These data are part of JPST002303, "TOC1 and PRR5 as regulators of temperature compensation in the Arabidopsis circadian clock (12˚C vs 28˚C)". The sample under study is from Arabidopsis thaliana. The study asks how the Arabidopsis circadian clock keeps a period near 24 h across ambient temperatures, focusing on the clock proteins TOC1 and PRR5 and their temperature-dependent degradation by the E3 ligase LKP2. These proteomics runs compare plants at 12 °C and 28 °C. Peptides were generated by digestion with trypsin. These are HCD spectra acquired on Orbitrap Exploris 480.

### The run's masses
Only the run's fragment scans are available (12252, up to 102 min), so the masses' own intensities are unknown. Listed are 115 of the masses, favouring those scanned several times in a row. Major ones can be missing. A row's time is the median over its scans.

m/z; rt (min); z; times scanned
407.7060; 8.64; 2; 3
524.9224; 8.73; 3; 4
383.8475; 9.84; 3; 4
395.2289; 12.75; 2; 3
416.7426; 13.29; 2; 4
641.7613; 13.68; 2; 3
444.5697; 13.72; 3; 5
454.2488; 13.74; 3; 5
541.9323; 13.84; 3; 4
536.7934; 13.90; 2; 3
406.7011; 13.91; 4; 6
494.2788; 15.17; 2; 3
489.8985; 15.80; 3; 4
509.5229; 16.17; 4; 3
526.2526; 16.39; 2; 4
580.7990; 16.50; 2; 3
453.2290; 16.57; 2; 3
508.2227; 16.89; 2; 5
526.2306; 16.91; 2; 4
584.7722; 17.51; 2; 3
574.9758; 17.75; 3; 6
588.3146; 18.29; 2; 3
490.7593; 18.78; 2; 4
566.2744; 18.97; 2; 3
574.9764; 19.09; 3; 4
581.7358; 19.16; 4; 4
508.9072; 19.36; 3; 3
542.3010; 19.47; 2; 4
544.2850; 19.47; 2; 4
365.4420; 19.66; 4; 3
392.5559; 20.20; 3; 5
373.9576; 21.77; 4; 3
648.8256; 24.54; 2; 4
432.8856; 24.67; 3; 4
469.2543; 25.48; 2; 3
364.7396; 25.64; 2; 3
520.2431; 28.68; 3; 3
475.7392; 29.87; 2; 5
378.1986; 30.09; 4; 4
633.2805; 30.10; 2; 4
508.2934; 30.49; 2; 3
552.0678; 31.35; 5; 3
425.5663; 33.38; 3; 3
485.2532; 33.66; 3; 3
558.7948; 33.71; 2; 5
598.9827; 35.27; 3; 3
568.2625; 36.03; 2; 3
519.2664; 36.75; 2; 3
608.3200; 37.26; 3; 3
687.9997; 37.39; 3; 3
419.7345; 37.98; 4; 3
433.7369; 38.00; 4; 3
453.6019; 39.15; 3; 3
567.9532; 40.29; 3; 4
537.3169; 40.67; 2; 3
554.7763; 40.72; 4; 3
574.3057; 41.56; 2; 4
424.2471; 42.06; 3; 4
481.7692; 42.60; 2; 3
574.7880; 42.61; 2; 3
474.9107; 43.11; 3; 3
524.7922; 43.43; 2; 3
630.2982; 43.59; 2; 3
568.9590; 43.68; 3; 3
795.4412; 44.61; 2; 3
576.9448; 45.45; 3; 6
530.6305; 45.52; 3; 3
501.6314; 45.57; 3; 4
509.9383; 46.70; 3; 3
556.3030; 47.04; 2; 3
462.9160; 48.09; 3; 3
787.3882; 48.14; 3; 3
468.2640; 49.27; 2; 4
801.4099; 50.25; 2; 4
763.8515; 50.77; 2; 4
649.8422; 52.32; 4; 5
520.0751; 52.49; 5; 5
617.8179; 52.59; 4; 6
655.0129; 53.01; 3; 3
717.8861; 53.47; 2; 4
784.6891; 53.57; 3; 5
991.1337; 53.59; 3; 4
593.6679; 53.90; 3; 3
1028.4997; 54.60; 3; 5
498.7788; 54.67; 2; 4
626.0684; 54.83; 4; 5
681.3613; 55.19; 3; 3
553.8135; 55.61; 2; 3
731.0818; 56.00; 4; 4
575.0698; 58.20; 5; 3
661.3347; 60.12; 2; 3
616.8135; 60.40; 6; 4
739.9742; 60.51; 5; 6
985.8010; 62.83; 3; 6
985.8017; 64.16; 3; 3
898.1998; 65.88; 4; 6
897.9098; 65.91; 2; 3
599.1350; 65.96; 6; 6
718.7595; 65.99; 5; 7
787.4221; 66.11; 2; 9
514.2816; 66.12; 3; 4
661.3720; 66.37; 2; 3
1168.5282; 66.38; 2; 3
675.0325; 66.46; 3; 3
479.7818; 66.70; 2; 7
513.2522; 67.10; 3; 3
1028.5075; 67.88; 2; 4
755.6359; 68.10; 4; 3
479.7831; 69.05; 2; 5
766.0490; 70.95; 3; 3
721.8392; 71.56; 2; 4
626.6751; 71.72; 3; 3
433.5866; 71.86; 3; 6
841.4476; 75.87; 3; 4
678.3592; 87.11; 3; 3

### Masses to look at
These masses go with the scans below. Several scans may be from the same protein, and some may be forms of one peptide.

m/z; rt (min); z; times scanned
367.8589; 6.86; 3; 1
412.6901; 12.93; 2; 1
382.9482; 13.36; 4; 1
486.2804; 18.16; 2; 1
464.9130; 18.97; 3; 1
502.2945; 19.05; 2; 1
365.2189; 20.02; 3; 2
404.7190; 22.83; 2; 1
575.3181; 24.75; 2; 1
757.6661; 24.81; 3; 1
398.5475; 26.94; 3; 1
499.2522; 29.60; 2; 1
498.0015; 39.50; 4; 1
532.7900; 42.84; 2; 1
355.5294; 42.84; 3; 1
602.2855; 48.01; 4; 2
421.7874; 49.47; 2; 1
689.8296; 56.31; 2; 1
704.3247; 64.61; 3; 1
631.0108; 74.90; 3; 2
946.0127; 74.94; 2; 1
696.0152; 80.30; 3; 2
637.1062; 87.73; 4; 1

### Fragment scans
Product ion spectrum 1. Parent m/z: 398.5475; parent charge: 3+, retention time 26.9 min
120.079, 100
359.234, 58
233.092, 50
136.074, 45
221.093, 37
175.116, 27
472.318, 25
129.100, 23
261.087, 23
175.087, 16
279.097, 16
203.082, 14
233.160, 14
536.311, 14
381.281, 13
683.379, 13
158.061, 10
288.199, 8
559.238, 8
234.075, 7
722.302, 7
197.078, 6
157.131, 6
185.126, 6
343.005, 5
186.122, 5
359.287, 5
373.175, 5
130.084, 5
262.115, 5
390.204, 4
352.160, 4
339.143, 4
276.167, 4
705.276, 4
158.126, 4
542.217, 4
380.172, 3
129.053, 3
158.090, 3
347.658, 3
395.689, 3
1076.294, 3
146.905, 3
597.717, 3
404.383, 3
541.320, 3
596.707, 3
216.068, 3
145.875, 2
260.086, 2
Annotated peaks:
| m/z | ion |
|---|---|
| 175.116 | y1 |
| 288.199 | y2 |
| 359.234 | y3 |
| 472.318 | y4 |
| 186.122 | b2 |
| 559.238 | b6 |
| 722.302 | b7 |
| 158.090 | y1-NH3 |
| 542.217 | b6-NH3 |
| 705.276 | b7-NH3 |
| 158.126 | a2 |
| 260.086 | int DGS |
| 136.074 | imm Y |
Sequences that fit:
1. GKDGSNYIALR (99%)

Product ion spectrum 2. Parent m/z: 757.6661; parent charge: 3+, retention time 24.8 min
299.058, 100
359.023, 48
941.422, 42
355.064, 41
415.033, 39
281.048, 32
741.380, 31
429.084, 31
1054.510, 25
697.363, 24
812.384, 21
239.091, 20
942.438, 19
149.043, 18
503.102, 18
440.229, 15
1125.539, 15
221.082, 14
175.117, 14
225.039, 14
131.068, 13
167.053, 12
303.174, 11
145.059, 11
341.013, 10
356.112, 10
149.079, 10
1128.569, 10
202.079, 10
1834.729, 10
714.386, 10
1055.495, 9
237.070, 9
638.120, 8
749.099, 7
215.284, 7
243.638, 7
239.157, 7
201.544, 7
Annotated peaks:
| m/z | ion |
|---|---|
| 175.117 | y1 |
| 303.174 | y2 |
| 440.229 | y3 |
| 697.363 | y6 |
| 812.384 | y7 |
| 941.422 | y8 |
| 1054.510 | y9 |
| 1125.539 | y10 |
| 145.059 | b2 |
| 202.079 | b3 |
| 356.112 | b5-NH3 |
Sequences that fit:
1. SGGNGGEDENQTAIEDGSIHQR (90%)

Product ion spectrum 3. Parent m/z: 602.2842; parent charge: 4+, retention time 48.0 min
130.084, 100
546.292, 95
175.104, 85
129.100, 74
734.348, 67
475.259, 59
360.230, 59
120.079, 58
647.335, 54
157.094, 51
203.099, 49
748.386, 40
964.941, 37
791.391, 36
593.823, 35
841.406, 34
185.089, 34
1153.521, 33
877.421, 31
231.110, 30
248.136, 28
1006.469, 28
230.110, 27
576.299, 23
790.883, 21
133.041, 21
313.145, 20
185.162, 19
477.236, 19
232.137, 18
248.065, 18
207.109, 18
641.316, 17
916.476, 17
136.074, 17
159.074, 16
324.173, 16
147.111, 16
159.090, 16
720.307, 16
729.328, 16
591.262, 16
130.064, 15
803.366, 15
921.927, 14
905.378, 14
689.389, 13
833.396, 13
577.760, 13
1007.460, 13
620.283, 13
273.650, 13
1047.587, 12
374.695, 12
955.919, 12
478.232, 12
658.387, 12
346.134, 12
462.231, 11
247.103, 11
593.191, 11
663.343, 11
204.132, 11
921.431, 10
Annotated peaks: -
Sequences that fit: none found

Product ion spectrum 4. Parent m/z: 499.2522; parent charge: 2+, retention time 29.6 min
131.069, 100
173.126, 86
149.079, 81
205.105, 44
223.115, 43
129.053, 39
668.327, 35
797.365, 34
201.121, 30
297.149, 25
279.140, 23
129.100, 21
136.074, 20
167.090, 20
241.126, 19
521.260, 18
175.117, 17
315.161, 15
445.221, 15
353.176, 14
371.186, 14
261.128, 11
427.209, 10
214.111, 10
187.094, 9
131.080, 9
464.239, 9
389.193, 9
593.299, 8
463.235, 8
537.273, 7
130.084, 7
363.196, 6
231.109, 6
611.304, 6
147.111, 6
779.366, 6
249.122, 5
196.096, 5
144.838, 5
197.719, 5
Annotated peaks:
| m/z | ion |
|---|---|
| 175.117 | y1 |
| 363.196 | y3 |
| 464.239 | y4 |
| 521.260 | y5 |
| 668.327 | y6 |
| 797.365 | y7 |
| 201.121 | b2 |
| 779.366 | y7-H2O |
| 173.126 | a2 |
Sequences that fit:
1. SLEFGTSTR (99%)

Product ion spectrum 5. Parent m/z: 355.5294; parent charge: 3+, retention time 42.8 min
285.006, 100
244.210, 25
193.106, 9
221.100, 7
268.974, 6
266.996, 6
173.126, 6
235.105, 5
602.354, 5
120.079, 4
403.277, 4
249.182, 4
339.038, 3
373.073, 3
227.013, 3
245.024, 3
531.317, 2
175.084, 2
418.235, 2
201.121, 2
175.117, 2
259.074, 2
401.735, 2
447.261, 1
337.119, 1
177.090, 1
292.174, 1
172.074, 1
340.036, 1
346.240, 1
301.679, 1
Annotated peaks:
| m/z | ion |
|---|---|
| 175.117 | y1 |
| 418.235 | y3 |
| 531.317 | y4 |
| 602.354 | y5 |
| 301.679 | y5^2 |
| 401.735 | y7^2 |
| 235.105 | a2 |
| 120.079 | imm F |
Sequences that fit:
1. DFSLALKDR (90%)

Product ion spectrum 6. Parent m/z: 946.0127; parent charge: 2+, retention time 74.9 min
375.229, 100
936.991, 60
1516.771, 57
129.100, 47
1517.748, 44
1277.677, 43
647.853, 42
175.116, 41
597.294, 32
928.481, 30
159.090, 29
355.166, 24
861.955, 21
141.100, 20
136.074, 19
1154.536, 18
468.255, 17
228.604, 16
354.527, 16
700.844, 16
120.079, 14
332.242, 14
Annotated peaks:
| m/z | ion |
|---|---|
| 175.116 | y1 |
| 375.229 | y3 |
| 928.481 | y9 |
| 647.853 | y12^2 |
| 861.955 | y15^2 |
| 355.166 | b3 |
| 468.255 | b4 |
| 597.294 | b5 |
| 1516.771 | b14 |
| 1277.677 | y12-NH3 |
| 141.100 | a2 |
| 936.991 | parent-H2O^2 |
| 159.090 | imm W |
Sequences that fit:
1. APWLEPLRGPNGLDLSR (90%)

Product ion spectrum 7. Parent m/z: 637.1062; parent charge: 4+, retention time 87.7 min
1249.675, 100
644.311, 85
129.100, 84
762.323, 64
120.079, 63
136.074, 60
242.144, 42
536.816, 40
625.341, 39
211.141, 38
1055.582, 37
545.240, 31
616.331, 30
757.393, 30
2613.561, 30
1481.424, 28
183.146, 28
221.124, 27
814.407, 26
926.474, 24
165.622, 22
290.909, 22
Annotated peaks:
| m/z | ion |
|---|---|
| 1249.675 | y11 |
| 625.341 | y11^2 |
| 545.240 | b4 |
| 644.311 | b5 |
| 757.393 | b6 |
| 814.407 | b7 |
| 129.100 | y1-H2O |
| 616.331 | y11-H2O^2 |
Sequences that fit:
1. C(+57.02)RDLVLGQGALIPLLSQLNEHAK (60%)

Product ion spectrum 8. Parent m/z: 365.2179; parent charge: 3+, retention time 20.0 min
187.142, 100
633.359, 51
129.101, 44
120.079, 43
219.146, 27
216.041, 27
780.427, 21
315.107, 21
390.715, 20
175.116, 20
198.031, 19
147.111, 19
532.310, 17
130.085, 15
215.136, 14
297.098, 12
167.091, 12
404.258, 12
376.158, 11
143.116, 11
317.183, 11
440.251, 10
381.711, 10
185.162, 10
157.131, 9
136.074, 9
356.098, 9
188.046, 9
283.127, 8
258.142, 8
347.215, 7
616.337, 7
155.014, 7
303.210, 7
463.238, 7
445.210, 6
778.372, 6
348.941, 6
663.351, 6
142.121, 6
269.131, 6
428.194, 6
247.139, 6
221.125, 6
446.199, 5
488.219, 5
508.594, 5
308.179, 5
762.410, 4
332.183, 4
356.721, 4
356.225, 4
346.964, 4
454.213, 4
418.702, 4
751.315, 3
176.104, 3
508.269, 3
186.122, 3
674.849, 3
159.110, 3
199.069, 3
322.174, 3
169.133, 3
Annotated peaks:
| m/z | ion |
|---|---|
| 175.116 | y1 |
| 303.210 | y2 |
| 404.258 | y3 |
| 532.310 | y4 |
| 633.359 | y5 |
| 317.183 | y5^2 |
| 780.427 | y6 |
| 390.715 | y6^2 |
| 440.251 | y7^2 |
| 215.136 | b2 |
| 616.337 | y5-NH3 |
| 308.179 | y5-H2O^2 |
| 762.410 | y6-H2O |
| 381.711 | y6-H2O^2 |
| 187.142 | a2 |
| 219.146 | int VF-CO |
| 247.139 | int VF |
| 120.079 | imm F |
Sequences that fit:
1. TIVFTQTKR (99%)

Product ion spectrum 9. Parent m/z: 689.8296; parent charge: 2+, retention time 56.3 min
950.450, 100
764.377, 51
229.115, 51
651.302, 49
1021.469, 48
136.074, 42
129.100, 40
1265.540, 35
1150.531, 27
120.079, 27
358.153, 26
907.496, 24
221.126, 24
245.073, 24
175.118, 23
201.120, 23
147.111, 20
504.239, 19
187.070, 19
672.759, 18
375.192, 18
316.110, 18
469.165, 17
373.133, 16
Annotated peaks:
| m/z | ion |
|---|---|
| 175.118 | y1 |
| 375.192 | y3 |
| 504.239 | y4 |
| 651.302 | y5 |
| 764.377 | y6 |
| 950.450 | y8 |
| 1021.469 | y9 |
| 1150.531 | y10 |
| 1265.540 | y11 |
| 229.115 | b2 |
| 358.153 | b3 |
| 201.120 | a2 |
| 187.070 | int GE |
| 245.073 | int DE |
| 316.110 | int DEA |
| 373.133 | int DEAG |
| 120.079 | imm F |
Sequences that fit:
1. IDEAGELFEEAR (99%)

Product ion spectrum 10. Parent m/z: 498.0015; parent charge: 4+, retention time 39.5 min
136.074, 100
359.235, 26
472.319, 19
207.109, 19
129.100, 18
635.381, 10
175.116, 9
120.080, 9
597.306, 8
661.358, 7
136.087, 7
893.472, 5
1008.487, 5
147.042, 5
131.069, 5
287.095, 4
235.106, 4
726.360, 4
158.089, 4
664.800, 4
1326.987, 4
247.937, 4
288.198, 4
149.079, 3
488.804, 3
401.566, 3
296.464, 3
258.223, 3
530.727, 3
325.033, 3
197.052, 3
Compared with scan 1, this peptide measures about 795.36 Da heavier. Recurring here: scan 1's y1, y2, y3 and y4.
Annotated peaks:
| m/z | ion |
|---|---|
| 175.116 | y1 |
| 288.198 | y2 |
| 359.235 | y3 |
| 472.319 | y4 |
| 635.381 | y5 |
| 893.472 | y8 |
| 1008.487 | y9 |
| 597.306 | y11^2 |
| 661.358 | y12^2 |
| 235.106 | b2 |
| 158.089 | y1-NH3 |
| 207.109 | a2 |
| 287.095 | int GND |
| 120.080 | imm F |
| 136.074 | imm Y |
Sequences that fit:
1. YAGNDFKGKDGSNYIALR (99%)

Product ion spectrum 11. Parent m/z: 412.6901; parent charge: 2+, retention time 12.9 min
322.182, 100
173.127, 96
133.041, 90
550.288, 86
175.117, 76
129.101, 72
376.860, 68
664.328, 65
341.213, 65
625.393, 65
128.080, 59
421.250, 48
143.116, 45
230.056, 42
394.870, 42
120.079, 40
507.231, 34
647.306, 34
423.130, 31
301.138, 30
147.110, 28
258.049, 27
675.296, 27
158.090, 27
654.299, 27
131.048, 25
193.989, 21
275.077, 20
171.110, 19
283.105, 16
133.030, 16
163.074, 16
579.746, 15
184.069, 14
Annotated peaks: -
Sequences that fit: no reliable match

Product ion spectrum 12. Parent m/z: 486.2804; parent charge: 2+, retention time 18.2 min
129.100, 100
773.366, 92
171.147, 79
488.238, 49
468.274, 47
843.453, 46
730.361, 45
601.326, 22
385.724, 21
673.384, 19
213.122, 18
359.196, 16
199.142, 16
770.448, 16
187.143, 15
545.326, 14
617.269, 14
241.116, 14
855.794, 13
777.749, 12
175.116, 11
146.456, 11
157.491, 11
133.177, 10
Annotated peaks:
| m/z | ion |
|---|---|
| 175.116 | y1 |
| 359.196 | y3 |
| 488.238 | y4 |
| 601.326 | y5 |
| 730.361 | y6 |
| 843.453 | y7 |
Sequences that fit:
1. KLEIEPSR (99%)

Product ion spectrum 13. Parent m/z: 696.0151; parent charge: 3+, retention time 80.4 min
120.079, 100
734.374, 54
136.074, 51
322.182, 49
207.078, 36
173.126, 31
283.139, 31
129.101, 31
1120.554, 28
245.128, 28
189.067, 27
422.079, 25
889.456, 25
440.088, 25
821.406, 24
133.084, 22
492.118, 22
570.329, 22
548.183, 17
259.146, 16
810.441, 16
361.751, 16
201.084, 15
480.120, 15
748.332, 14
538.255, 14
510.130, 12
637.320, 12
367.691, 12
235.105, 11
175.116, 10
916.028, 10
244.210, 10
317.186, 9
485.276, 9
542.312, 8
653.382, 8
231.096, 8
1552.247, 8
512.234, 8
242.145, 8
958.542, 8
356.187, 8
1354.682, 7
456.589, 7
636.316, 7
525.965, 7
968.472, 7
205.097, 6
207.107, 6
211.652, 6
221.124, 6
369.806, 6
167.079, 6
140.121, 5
Annotated peaks: -
Sequences that fit: none found

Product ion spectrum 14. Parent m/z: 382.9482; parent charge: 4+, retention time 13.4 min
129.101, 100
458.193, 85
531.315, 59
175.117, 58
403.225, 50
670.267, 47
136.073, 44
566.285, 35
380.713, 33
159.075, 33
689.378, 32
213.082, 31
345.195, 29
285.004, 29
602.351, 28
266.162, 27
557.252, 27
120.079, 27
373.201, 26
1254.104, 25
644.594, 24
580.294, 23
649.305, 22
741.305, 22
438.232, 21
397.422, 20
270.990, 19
Annotated peaks:
| m/z | ion |
|---|---|
| 175.117 | y1 |
| 403.225 | y3 |
| 531.315 | y4 |
| 266.162 | y4^2 |
| 602.351 | y5 |
| 689.378 | y6 |
| 345.195 | y6^2 |
| 380.713 | y7^2 |
| 438.232 | y8^2 |
| 557.252 | b5 |
| 458.193 | int ARDD |
Sequences that fit:
1. VARDDPDASAKLDR (99%)

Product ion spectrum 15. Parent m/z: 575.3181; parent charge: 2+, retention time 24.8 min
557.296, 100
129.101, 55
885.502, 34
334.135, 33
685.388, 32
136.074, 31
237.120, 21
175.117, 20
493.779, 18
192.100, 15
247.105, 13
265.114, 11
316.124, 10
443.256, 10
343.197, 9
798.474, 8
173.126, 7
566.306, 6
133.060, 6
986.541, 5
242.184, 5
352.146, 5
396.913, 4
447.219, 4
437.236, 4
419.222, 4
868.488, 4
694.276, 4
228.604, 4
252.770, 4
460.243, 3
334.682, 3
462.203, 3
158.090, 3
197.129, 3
Annotated peaks:
| m/z | ion |
|---|---|
| 175.117 | y1 |
| 460.243 | y4 |
| 557.296 | y5 |
| 685.388 | y6 |
| 343.197 | y6^2 |
| 798.474 | y7 |
| 885.502 | y8 |
| 443.256 | y8^2 |
| 986.541 | y9 |
| 493.779 | y9^2 |
| 265.114 | b2 |
| 352.146 | b3 |
| 158.090 | y1-NH3 |
| 334.682 | y6-NH3^2 |
| 868.488 | y8-NH3 |
| 247.105 | b2-H2O |
| 334.135 | b3-H2O |
| 447.219 | b4-H2O |
| 237.120 | a2 |
| 566.306 | parent-H2O^2 |
| 242.184 | int IK |
| 136.074 | imm Y |
Sequences that fit:
1. YTSIKPLGDR (99%)

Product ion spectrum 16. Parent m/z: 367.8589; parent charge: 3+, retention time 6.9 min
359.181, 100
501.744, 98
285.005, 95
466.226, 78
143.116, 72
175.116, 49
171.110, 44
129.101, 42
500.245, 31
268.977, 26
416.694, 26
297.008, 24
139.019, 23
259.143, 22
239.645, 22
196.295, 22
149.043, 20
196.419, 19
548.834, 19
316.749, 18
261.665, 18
Annotated peaks:
| m/z | ion |
|---|---|
| 175.116 | y1 |
| 259.143 | y4^2 |
| 359.181 | y6^2 |
| 416.694 | y7^2 |
| 466.226 | y8^2 |
| 501.744 | y9^2 |
| 171.110 | b2 |
| 500.245 | y4-NH3 |
| 143.116 | a2 |
Sequences that fit:
1. VAVDAEEGRR (99%)

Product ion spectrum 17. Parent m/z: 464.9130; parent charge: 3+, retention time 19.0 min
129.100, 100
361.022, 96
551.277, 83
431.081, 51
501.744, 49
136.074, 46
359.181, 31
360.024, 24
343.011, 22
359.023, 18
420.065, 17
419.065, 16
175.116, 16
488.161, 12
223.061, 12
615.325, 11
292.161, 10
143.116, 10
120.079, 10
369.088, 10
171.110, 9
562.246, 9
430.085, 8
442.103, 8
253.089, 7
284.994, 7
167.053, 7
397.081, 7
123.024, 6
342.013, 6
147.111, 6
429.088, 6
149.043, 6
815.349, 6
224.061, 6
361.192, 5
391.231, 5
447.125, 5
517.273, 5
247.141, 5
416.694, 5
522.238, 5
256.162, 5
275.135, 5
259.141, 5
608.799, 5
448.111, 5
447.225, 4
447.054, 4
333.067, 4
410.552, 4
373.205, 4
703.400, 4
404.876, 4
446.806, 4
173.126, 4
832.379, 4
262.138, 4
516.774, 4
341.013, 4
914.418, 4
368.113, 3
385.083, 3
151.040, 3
Compared with scan 16, the neutral mass is about 291.16 Da heavier. Recurring here: that scan's y1, y4^2, y6^2, y7^2 and y9^2.
Annotated peaks:
| m/z | ion |
|---|---|
| 175.116 | y1 |
| 517.273 | y4 |
| 259.141 | y4^2 |
| 359.181 | y6^2 |
| 832.379 | y7 |
| 416.694 | y7^2 |
| 501.744 | y9^2 |
| 551.277 | y10^2 |
| 615.325 | y11^2 |
| 410.552 | y11^3 |
| 292.161 | b2 |
| 391.231 | b3 |
| 815.349 | y7-NH3 |
| 914.418 | y8-NH3 |
| 275.135 | b2-NH3 |
| 136.074 | imm Y |
Sequences that fit:
1. YKVAVDAEEGRR (99%)

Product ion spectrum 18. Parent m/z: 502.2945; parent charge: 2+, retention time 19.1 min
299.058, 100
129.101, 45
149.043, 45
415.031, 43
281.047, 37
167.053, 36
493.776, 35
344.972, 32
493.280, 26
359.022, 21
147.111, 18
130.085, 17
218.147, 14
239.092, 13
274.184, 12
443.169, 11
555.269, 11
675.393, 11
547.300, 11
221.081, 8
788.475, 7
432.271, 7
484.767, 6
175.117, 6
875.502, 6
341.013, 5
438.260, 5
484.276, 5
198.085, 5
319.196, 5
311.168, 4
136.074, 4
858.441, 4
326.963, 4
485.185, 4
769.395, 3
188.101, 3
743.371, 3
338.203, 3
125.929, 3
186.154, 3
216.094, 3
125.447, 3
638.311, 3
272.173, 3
Annotated peaks:
| m/z | ion |
|---|---|
| 147.111 | y1 |
| 218.147 | y2 |
| 319.196 | y3 |
| 432.271 | y4 |
| 547.300 | y5 |
| 675.393 | y6 |
| 338.203 | y6^2 |
| 788.475 | y7 |
| 875.502 | y8 |
| 438.260 | y8^2 |
| 216.094 | b2 |
| 129.101 | y1-H2O |
| 130.085 | y1-NH3 |
| 198.085 | b2-H2O |
| 311.168 | b3-H2O |
| 555.269 | b5-NH3 |
| 769.395 | b7-NH3 |
| 188.101 | a2 |
| 493.280 | parent-H2O^2 |
| 493.776 | parent-NH3^2 |
Sequences that fit:
1. QSLKDLTAK (99%)

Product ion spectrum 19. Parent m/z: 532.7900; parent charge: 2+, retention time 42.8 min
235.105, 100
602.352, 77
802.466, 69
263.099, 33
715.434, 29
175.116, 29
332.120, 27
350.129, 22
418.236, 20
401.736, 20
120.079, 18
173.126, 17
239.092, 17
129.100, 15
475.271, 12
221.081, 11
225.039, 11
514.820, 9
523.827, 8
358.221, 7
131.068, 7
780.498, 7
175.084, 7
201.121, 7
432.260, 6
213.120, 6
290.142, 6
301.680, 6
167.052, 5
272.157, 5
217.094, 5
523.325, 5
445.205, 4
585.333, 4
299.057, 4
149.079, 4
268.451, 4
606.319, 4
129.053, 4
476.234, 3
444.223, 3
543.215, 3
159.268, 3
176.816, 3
The same neutral mass as scan 5, at another charge and at about the same time. Shared peaks include that scan's y1, y3, y5, y5^2 and y7^2.
Annotated peaks:
| m/z | ion |
|---|---|
| 175.116 | y1 |
| 290.142 | y2 |
| 418.236 | y3 |
| 602.352 | y5 |
| 301.680 | y5^2 |
| 715.434 | y6 |
| 358.221 | y6^2 |
| 802.466 | y7 |
| 401.736 | y7^2 |
| 475.271 | y8^2 |
| 263.099 | b2 |
| 350.129 | b3 |
| 332.120 | b3-H2O |
| 445.205 | b4-H2O |
| 235.105 | a2 |
| 173.126 | int SL-CO |
| 201.121 | int SL |
| 272.157 | int SLA |
| 120.079 | imm F |
Sequences that fit:
1. DFSLALKDR (99%)

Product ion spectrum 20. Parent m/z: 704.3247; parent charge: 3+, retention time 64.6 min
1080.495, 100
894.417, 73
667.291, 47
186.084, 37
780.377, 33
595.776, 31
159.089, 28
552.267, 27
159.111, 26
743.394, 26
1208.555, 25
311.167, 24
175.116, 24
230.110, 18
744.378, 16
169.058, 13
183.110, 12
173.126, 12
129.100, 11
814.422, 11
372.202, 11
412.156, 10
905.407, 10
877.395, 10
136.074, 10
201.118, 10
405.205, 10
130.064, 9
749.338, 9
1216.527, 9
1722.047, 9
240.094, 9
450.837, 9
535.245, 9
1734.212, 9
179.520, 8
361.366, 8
Annotated peaks: -
Sequences that fit: unassigned

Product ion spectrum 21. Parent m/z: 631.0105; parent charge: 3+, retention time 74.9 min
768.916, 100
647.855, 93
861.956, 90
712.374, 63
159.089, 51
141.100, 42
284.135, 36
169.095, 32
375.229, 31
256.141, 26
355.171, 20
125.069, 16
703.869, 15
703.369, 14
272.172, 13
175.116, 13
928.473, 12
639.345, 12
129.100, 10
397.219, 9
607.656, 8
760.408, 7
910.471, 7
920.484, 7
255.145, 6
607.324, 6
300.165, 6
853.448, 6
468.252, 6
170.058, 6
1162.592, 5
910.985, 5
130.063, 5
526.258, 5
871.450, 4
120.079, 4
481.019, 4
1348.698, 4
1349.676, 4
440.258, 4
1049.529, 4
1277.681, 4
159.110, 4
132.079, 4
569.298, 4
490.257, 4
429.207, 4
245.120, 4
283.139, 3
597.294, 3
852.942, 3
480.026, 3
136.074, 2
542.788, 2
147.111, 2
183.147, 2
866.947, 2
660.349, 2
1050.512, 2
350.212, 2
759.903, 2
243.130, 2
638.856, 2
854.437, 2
The same neutral mass as scan 6, in a different charge state and at about the same time. The peaks in common include scan 6's b3, b4, b5, y1, y3, y9, y12^2 and y15^2.
Annotated peaks:
| m/z | ion |
|---|---|
| 175.116 | y1 |
| 375.229 | y3 |
| 490.257 | y4 |
| 871.450 | y8 |
| 928.473 | y9 |
| 542.788 | y10^2 |
| 647.855 | y12^2 |
| 712.374 | y13^2 |
| 768.916 | y14^2 |
| 861.956 | y15^2 |
| 169.095 | b2 |
| 355.171 | b3 |
| 468.252 | b4 |
| 597.294 | b5 |
| 245.120 | y2-NH3 |
| 853.448 | y8-H2O |
| 1277.681 | y12-NH3 |
| 638.856 | y12-H2O^2 |
| 639.345 | y12-NH3^2 |
| 703.369 | y13-H2O^2 |
| 703.869 | y13-NH3^2 |
| 760.408 | y14-NH3^2 |
| 852.942 | y15-H2O^2 |
| 607.324 | b11-H2O^2 |
| 141.100 | a2 |
| 440.258 | a4 |
| 569.298 | a5 |
| 243.130 | int LE |
| 256.141 | int PW-CO |
| 272.172 | int WL-CO |
| 284.135 | int PW |
| 300.165 | int WL |
| 397.219 | int PWL |
| 429.207 | int WLE |
| 526.258 | int PWLE |
| 159.089 | imm W |
Sequences that fit:
1. APWLEPLRGPNGLDLSR (99%)

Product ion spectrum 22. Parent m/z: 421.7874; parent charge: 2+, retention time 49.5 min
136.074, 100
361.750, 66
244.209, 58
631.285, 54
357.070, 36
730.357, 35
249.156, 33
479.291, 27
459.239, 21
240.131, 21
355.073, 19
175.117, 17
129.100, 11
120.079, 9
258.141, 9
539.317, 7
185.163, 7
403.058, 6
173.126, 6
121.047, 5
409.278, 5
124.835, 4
Annotated peaks: -
Sequences that fit: no confident match

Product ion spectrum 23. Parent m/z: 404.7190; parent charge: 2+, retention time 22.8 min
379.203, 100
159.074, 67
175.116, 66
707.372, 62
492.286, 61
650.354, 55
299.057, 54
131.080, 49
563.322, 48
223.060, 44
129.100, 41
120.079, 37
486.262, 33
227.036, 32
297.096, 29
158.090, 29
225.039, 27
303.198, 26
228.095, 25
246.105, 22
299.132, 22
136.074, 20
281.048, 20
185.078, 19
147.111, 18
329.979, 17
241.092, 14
Annotated peaks:
| m/z | ion |
|---|---|
| 175.116 | y1 |
| 379.203 | y3 |
| 492.286 | y4 |
| 563.322 | y5 |
| 650.354 | y6 |
| 707.372 | y7 |
| 159.074 | b2 |
| 246.105 | b3 |
| 158.090 | y1-NH3 |
| 228.095 | b3-H2O |
| 299.132 | b4-H2O |
| 131.080 | a2 |
| 120.079 | imm F |
Sequences that fit:
1. TGSAIGFR (99%)

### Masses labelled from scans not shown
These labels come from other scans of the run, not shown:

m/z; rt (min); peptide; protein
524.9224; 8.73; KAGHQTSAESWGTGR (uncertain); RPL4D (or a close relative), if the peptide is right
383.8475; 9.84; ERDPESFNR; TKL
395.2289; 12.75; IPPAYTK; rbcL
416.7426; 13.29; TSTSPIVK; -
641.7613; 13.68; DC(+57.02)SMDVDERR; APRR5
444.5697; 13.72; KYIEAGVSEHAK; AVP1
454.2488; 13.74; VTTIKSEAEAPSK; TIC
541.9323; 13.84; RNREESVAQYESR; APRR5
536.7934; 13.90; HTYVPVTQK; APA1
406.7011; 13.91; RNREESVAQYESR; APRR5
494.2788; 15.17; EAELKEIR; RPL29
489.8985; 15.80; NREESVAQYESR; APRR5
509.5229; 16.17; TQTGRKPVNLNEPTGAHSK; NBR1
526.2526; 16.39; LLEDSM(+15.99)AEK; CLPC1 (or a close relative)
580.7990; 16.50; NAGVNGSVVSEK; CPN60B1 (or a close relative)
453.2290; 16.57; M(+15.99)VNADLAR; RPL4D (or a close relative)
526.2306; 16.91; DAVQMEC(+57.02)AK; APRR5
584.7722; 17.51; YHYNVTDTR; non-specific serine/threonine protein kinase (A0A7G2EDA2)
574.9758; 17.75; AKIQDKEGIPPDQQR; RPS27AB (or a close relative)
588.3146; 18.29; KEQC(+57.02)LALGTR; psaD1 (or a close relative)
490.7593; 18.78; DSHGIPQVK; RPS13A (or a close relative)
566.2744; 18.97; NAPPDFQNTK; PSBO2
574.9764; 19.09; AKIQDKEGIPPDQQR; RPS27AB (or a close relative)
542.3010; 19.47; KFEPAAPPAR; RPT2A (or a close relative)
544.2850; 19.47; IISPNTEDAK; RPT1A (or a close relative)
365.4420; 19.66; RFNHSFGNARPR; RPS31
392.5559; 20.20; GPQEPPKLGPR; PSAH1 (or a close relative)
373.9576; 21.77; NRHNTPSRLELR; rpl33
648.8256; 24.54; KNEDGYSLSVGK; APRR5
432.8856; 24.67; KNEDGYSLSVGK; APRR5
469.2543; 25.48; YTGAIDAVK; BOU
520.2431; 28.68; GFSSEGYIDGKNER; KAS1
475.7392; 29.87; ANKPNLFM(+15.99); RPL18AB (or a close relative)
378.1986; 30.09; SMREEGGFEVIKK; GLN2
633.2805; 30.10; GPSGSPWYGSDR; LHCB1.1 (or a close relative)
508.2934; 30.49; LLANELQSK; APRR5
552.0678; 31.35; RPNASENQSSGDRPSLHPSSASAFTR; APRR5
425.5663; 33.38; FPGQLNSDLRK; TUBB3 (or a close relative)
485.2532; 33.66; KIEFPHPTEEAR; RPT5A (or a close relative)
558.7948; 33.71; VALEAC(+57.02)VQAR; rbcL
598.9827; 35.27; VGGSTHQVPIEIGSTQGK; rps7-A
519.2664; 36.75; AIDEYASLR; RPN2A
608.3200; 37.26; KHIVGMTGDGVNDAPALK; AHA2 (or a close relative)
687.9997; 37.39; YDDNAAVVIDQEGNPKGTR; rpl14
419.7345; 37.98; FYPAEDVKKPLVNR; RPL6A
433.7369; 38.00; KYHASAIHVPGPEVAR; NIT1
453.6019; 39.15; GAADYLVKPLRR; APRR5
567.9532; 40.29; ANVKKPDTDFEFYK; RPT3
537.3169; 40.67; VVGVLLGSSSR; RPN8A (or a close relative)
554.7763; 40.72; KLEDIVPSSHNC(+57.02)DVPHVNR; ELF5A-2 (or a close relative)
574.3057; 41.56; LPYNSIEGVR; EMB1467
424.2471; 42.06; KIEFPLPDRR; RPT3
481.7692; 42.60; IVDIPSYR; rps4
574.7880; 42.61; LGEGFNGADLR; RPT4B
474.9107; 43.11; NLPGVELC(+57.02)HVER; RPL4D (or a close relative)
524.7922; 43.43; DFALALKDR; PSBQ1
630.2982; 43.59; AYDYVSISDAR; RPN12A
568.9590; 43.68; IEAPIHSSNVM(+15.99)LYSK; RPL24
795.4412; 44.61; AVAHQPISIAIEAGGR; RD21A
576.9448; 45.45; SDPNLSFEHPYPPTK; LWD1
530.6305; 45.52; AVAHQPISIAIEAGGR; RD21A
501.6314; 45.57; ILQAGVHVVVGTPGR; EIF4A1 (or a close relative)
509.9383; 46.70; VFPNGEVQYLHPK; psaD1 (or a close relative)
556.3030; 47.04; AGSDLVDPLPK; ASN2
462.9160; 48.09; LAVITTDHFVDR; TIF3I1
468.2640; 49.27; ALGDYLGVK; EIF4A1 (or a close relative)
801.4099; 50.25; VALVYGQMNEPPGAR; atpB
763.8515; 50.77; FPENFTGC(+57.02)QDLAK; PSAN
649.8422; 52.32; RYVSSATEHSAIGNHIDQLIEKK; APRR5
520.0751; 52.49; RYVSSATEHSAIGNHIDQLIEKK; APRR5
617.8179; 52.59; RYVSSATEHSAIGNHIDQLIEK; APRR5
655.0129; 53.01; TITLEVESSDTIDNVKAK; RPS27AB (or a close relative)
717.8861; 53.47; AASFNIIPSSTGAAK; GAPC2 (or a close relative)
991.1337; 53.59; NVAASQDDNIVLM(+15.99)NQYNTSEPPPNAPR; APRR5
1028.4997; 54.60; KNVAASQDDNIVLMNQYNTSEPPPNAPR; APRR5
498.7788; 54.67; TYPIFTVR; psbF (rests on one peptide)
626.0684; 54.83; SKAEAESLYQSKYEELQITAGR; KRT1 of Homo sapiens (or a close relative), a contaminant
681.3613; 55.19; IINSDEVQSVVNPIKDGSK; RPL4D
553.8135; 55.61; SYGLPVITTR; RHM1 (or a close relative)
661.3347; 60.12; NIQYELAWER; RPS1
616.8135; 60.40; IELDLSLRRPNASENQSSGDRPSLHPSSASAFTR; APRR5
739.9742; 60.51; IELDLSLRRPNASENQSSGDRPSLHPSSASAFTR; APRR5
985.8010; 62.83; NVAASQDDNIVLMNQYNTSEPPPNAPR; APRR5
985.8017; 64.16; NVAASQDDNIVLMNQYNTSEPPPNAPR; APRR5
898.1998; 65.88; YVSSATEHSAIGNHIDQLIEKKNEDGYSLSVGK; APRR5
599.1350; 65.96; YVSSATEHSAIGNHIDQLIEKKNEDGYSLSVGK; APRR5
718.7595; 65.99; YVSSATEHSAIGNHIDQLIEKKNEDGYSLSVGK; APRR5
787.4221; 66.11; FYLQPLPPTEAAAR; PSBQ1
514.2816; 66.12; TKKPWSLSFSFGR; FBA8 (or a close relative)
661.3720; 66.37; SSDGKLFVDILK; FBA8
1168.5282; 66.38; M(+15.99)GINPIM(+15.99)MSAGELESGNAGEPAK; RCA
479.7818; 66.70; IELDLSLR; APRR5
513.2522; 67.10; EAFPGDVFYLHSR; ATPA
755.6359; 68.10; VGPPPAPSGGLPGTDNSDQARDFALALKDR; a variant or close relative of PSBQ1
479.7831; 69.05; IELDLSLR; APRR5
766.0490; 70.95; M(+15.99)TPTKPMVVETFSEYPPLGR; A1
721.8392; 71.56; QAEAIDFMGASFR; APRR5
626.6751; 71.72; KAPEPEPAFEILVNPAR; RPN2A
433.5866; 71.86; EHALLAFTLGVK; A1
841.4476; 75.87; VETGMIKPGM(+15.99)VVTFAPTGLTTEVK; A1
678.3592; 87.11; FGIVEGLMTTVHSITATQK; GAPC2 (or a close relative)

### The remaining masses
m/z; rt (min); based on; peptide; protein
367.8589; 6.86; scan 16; VAVDAEEGRR; IMPA2 (or a close relative)
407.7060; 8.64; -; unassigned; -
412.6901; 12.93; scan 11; unassigned; -
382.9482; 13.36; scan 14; VARDDPDASAKLDR; REC2
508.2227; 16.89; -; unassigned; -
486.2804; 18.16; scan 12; KLEIEPSR; REC2
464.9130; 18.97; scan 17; YKVAVDAEEGRR; IMPA2 (or a close relative)
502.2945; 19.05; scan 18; QSLKDLTAK; PSBQ2
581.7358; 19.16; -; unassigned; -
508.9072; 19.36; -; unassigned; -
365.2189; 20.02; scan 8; TIVFTQTKR; RH3
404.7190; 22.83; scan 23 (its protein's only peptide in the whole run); TGSAIGFR; hypothetical protein (A0A178W2I7) (rests on one peptide)
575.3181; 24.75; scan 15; YTSIKPLGDR; CPN20
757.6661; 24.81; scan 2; SGGNGGEDENQTAIEDGSIHQR; At4g26450
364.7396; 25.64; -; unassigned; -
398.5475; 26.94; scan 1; GKDGSNYIALR; CPN20
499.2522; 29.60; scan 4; SLEFGTSTR; At4g26450
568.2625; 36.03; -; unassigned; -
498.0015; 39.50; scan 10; YAGNDFKGKDGSNYIALR; CPN20
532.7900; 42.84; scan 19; DFSLALKDR; PSBQ2
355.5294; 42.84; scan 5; DFSLALKDR; PSBQ2
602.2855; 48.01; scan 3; unassigned; -
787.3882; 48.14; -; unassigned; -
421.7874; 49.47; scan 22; unassigned; -
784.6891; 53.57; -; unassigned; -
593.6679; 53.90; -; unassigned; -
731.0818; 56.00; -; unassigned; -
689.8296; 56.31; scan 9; IDEAGELFEEAR; KLCR1
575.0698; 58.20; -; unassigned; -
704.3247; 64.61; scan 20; unassigned; -
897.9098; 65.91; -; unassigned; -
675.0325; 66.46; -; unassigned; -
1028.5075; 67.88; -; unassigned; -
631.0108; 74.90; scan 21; APWLEPLRGPNGLDLSR; psbC
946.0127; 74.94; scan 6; APWLEPLRGPNGLDLSR; psbC
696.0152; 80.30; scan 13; unassigned; -
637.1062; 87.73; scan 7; C(+57.02)RDLVLGQGALIPLLSQLNEHAK (uncertain); IMPA2, if the peptide is right

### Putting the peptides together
- Scans 1, 10 and 15: 3 peptides of 20 kDa chaperonin, chloroplastic (CPN20, O65282). These scans cover residues 59-68 and 227-244 of its 253 residues.
- Scans 2 and 4: 2 peptides of Uncharacterized protein At4g26450 (At4g26450, P0CB21). These scans cover residues 280-301 and 577-585 of its 708 residues.
- Scans 5, 18 and 19: 2 peptides of Oxygen-evolving enhancer protein 3-2, chloroplastic (PSBQ2, Q41932). These scans cover residues 110-118 and 183-191 of its 230 residues.
- Scans 12 and 14: 2 peptides of Protein REDUCED CHLOROPLAST COVERAGE 2 (REC2, F4JKH6). These scans cover residues 426-439 and 568-575 of its 1819 residues.
- Scans 16 and 17: 2 peptides of Importin subunit alpha-2 (IMPA2, F4JL11). These scans cover residues 16-27 of its 535 residues. Each could also come from a close relative. Scan 7 may belong here too.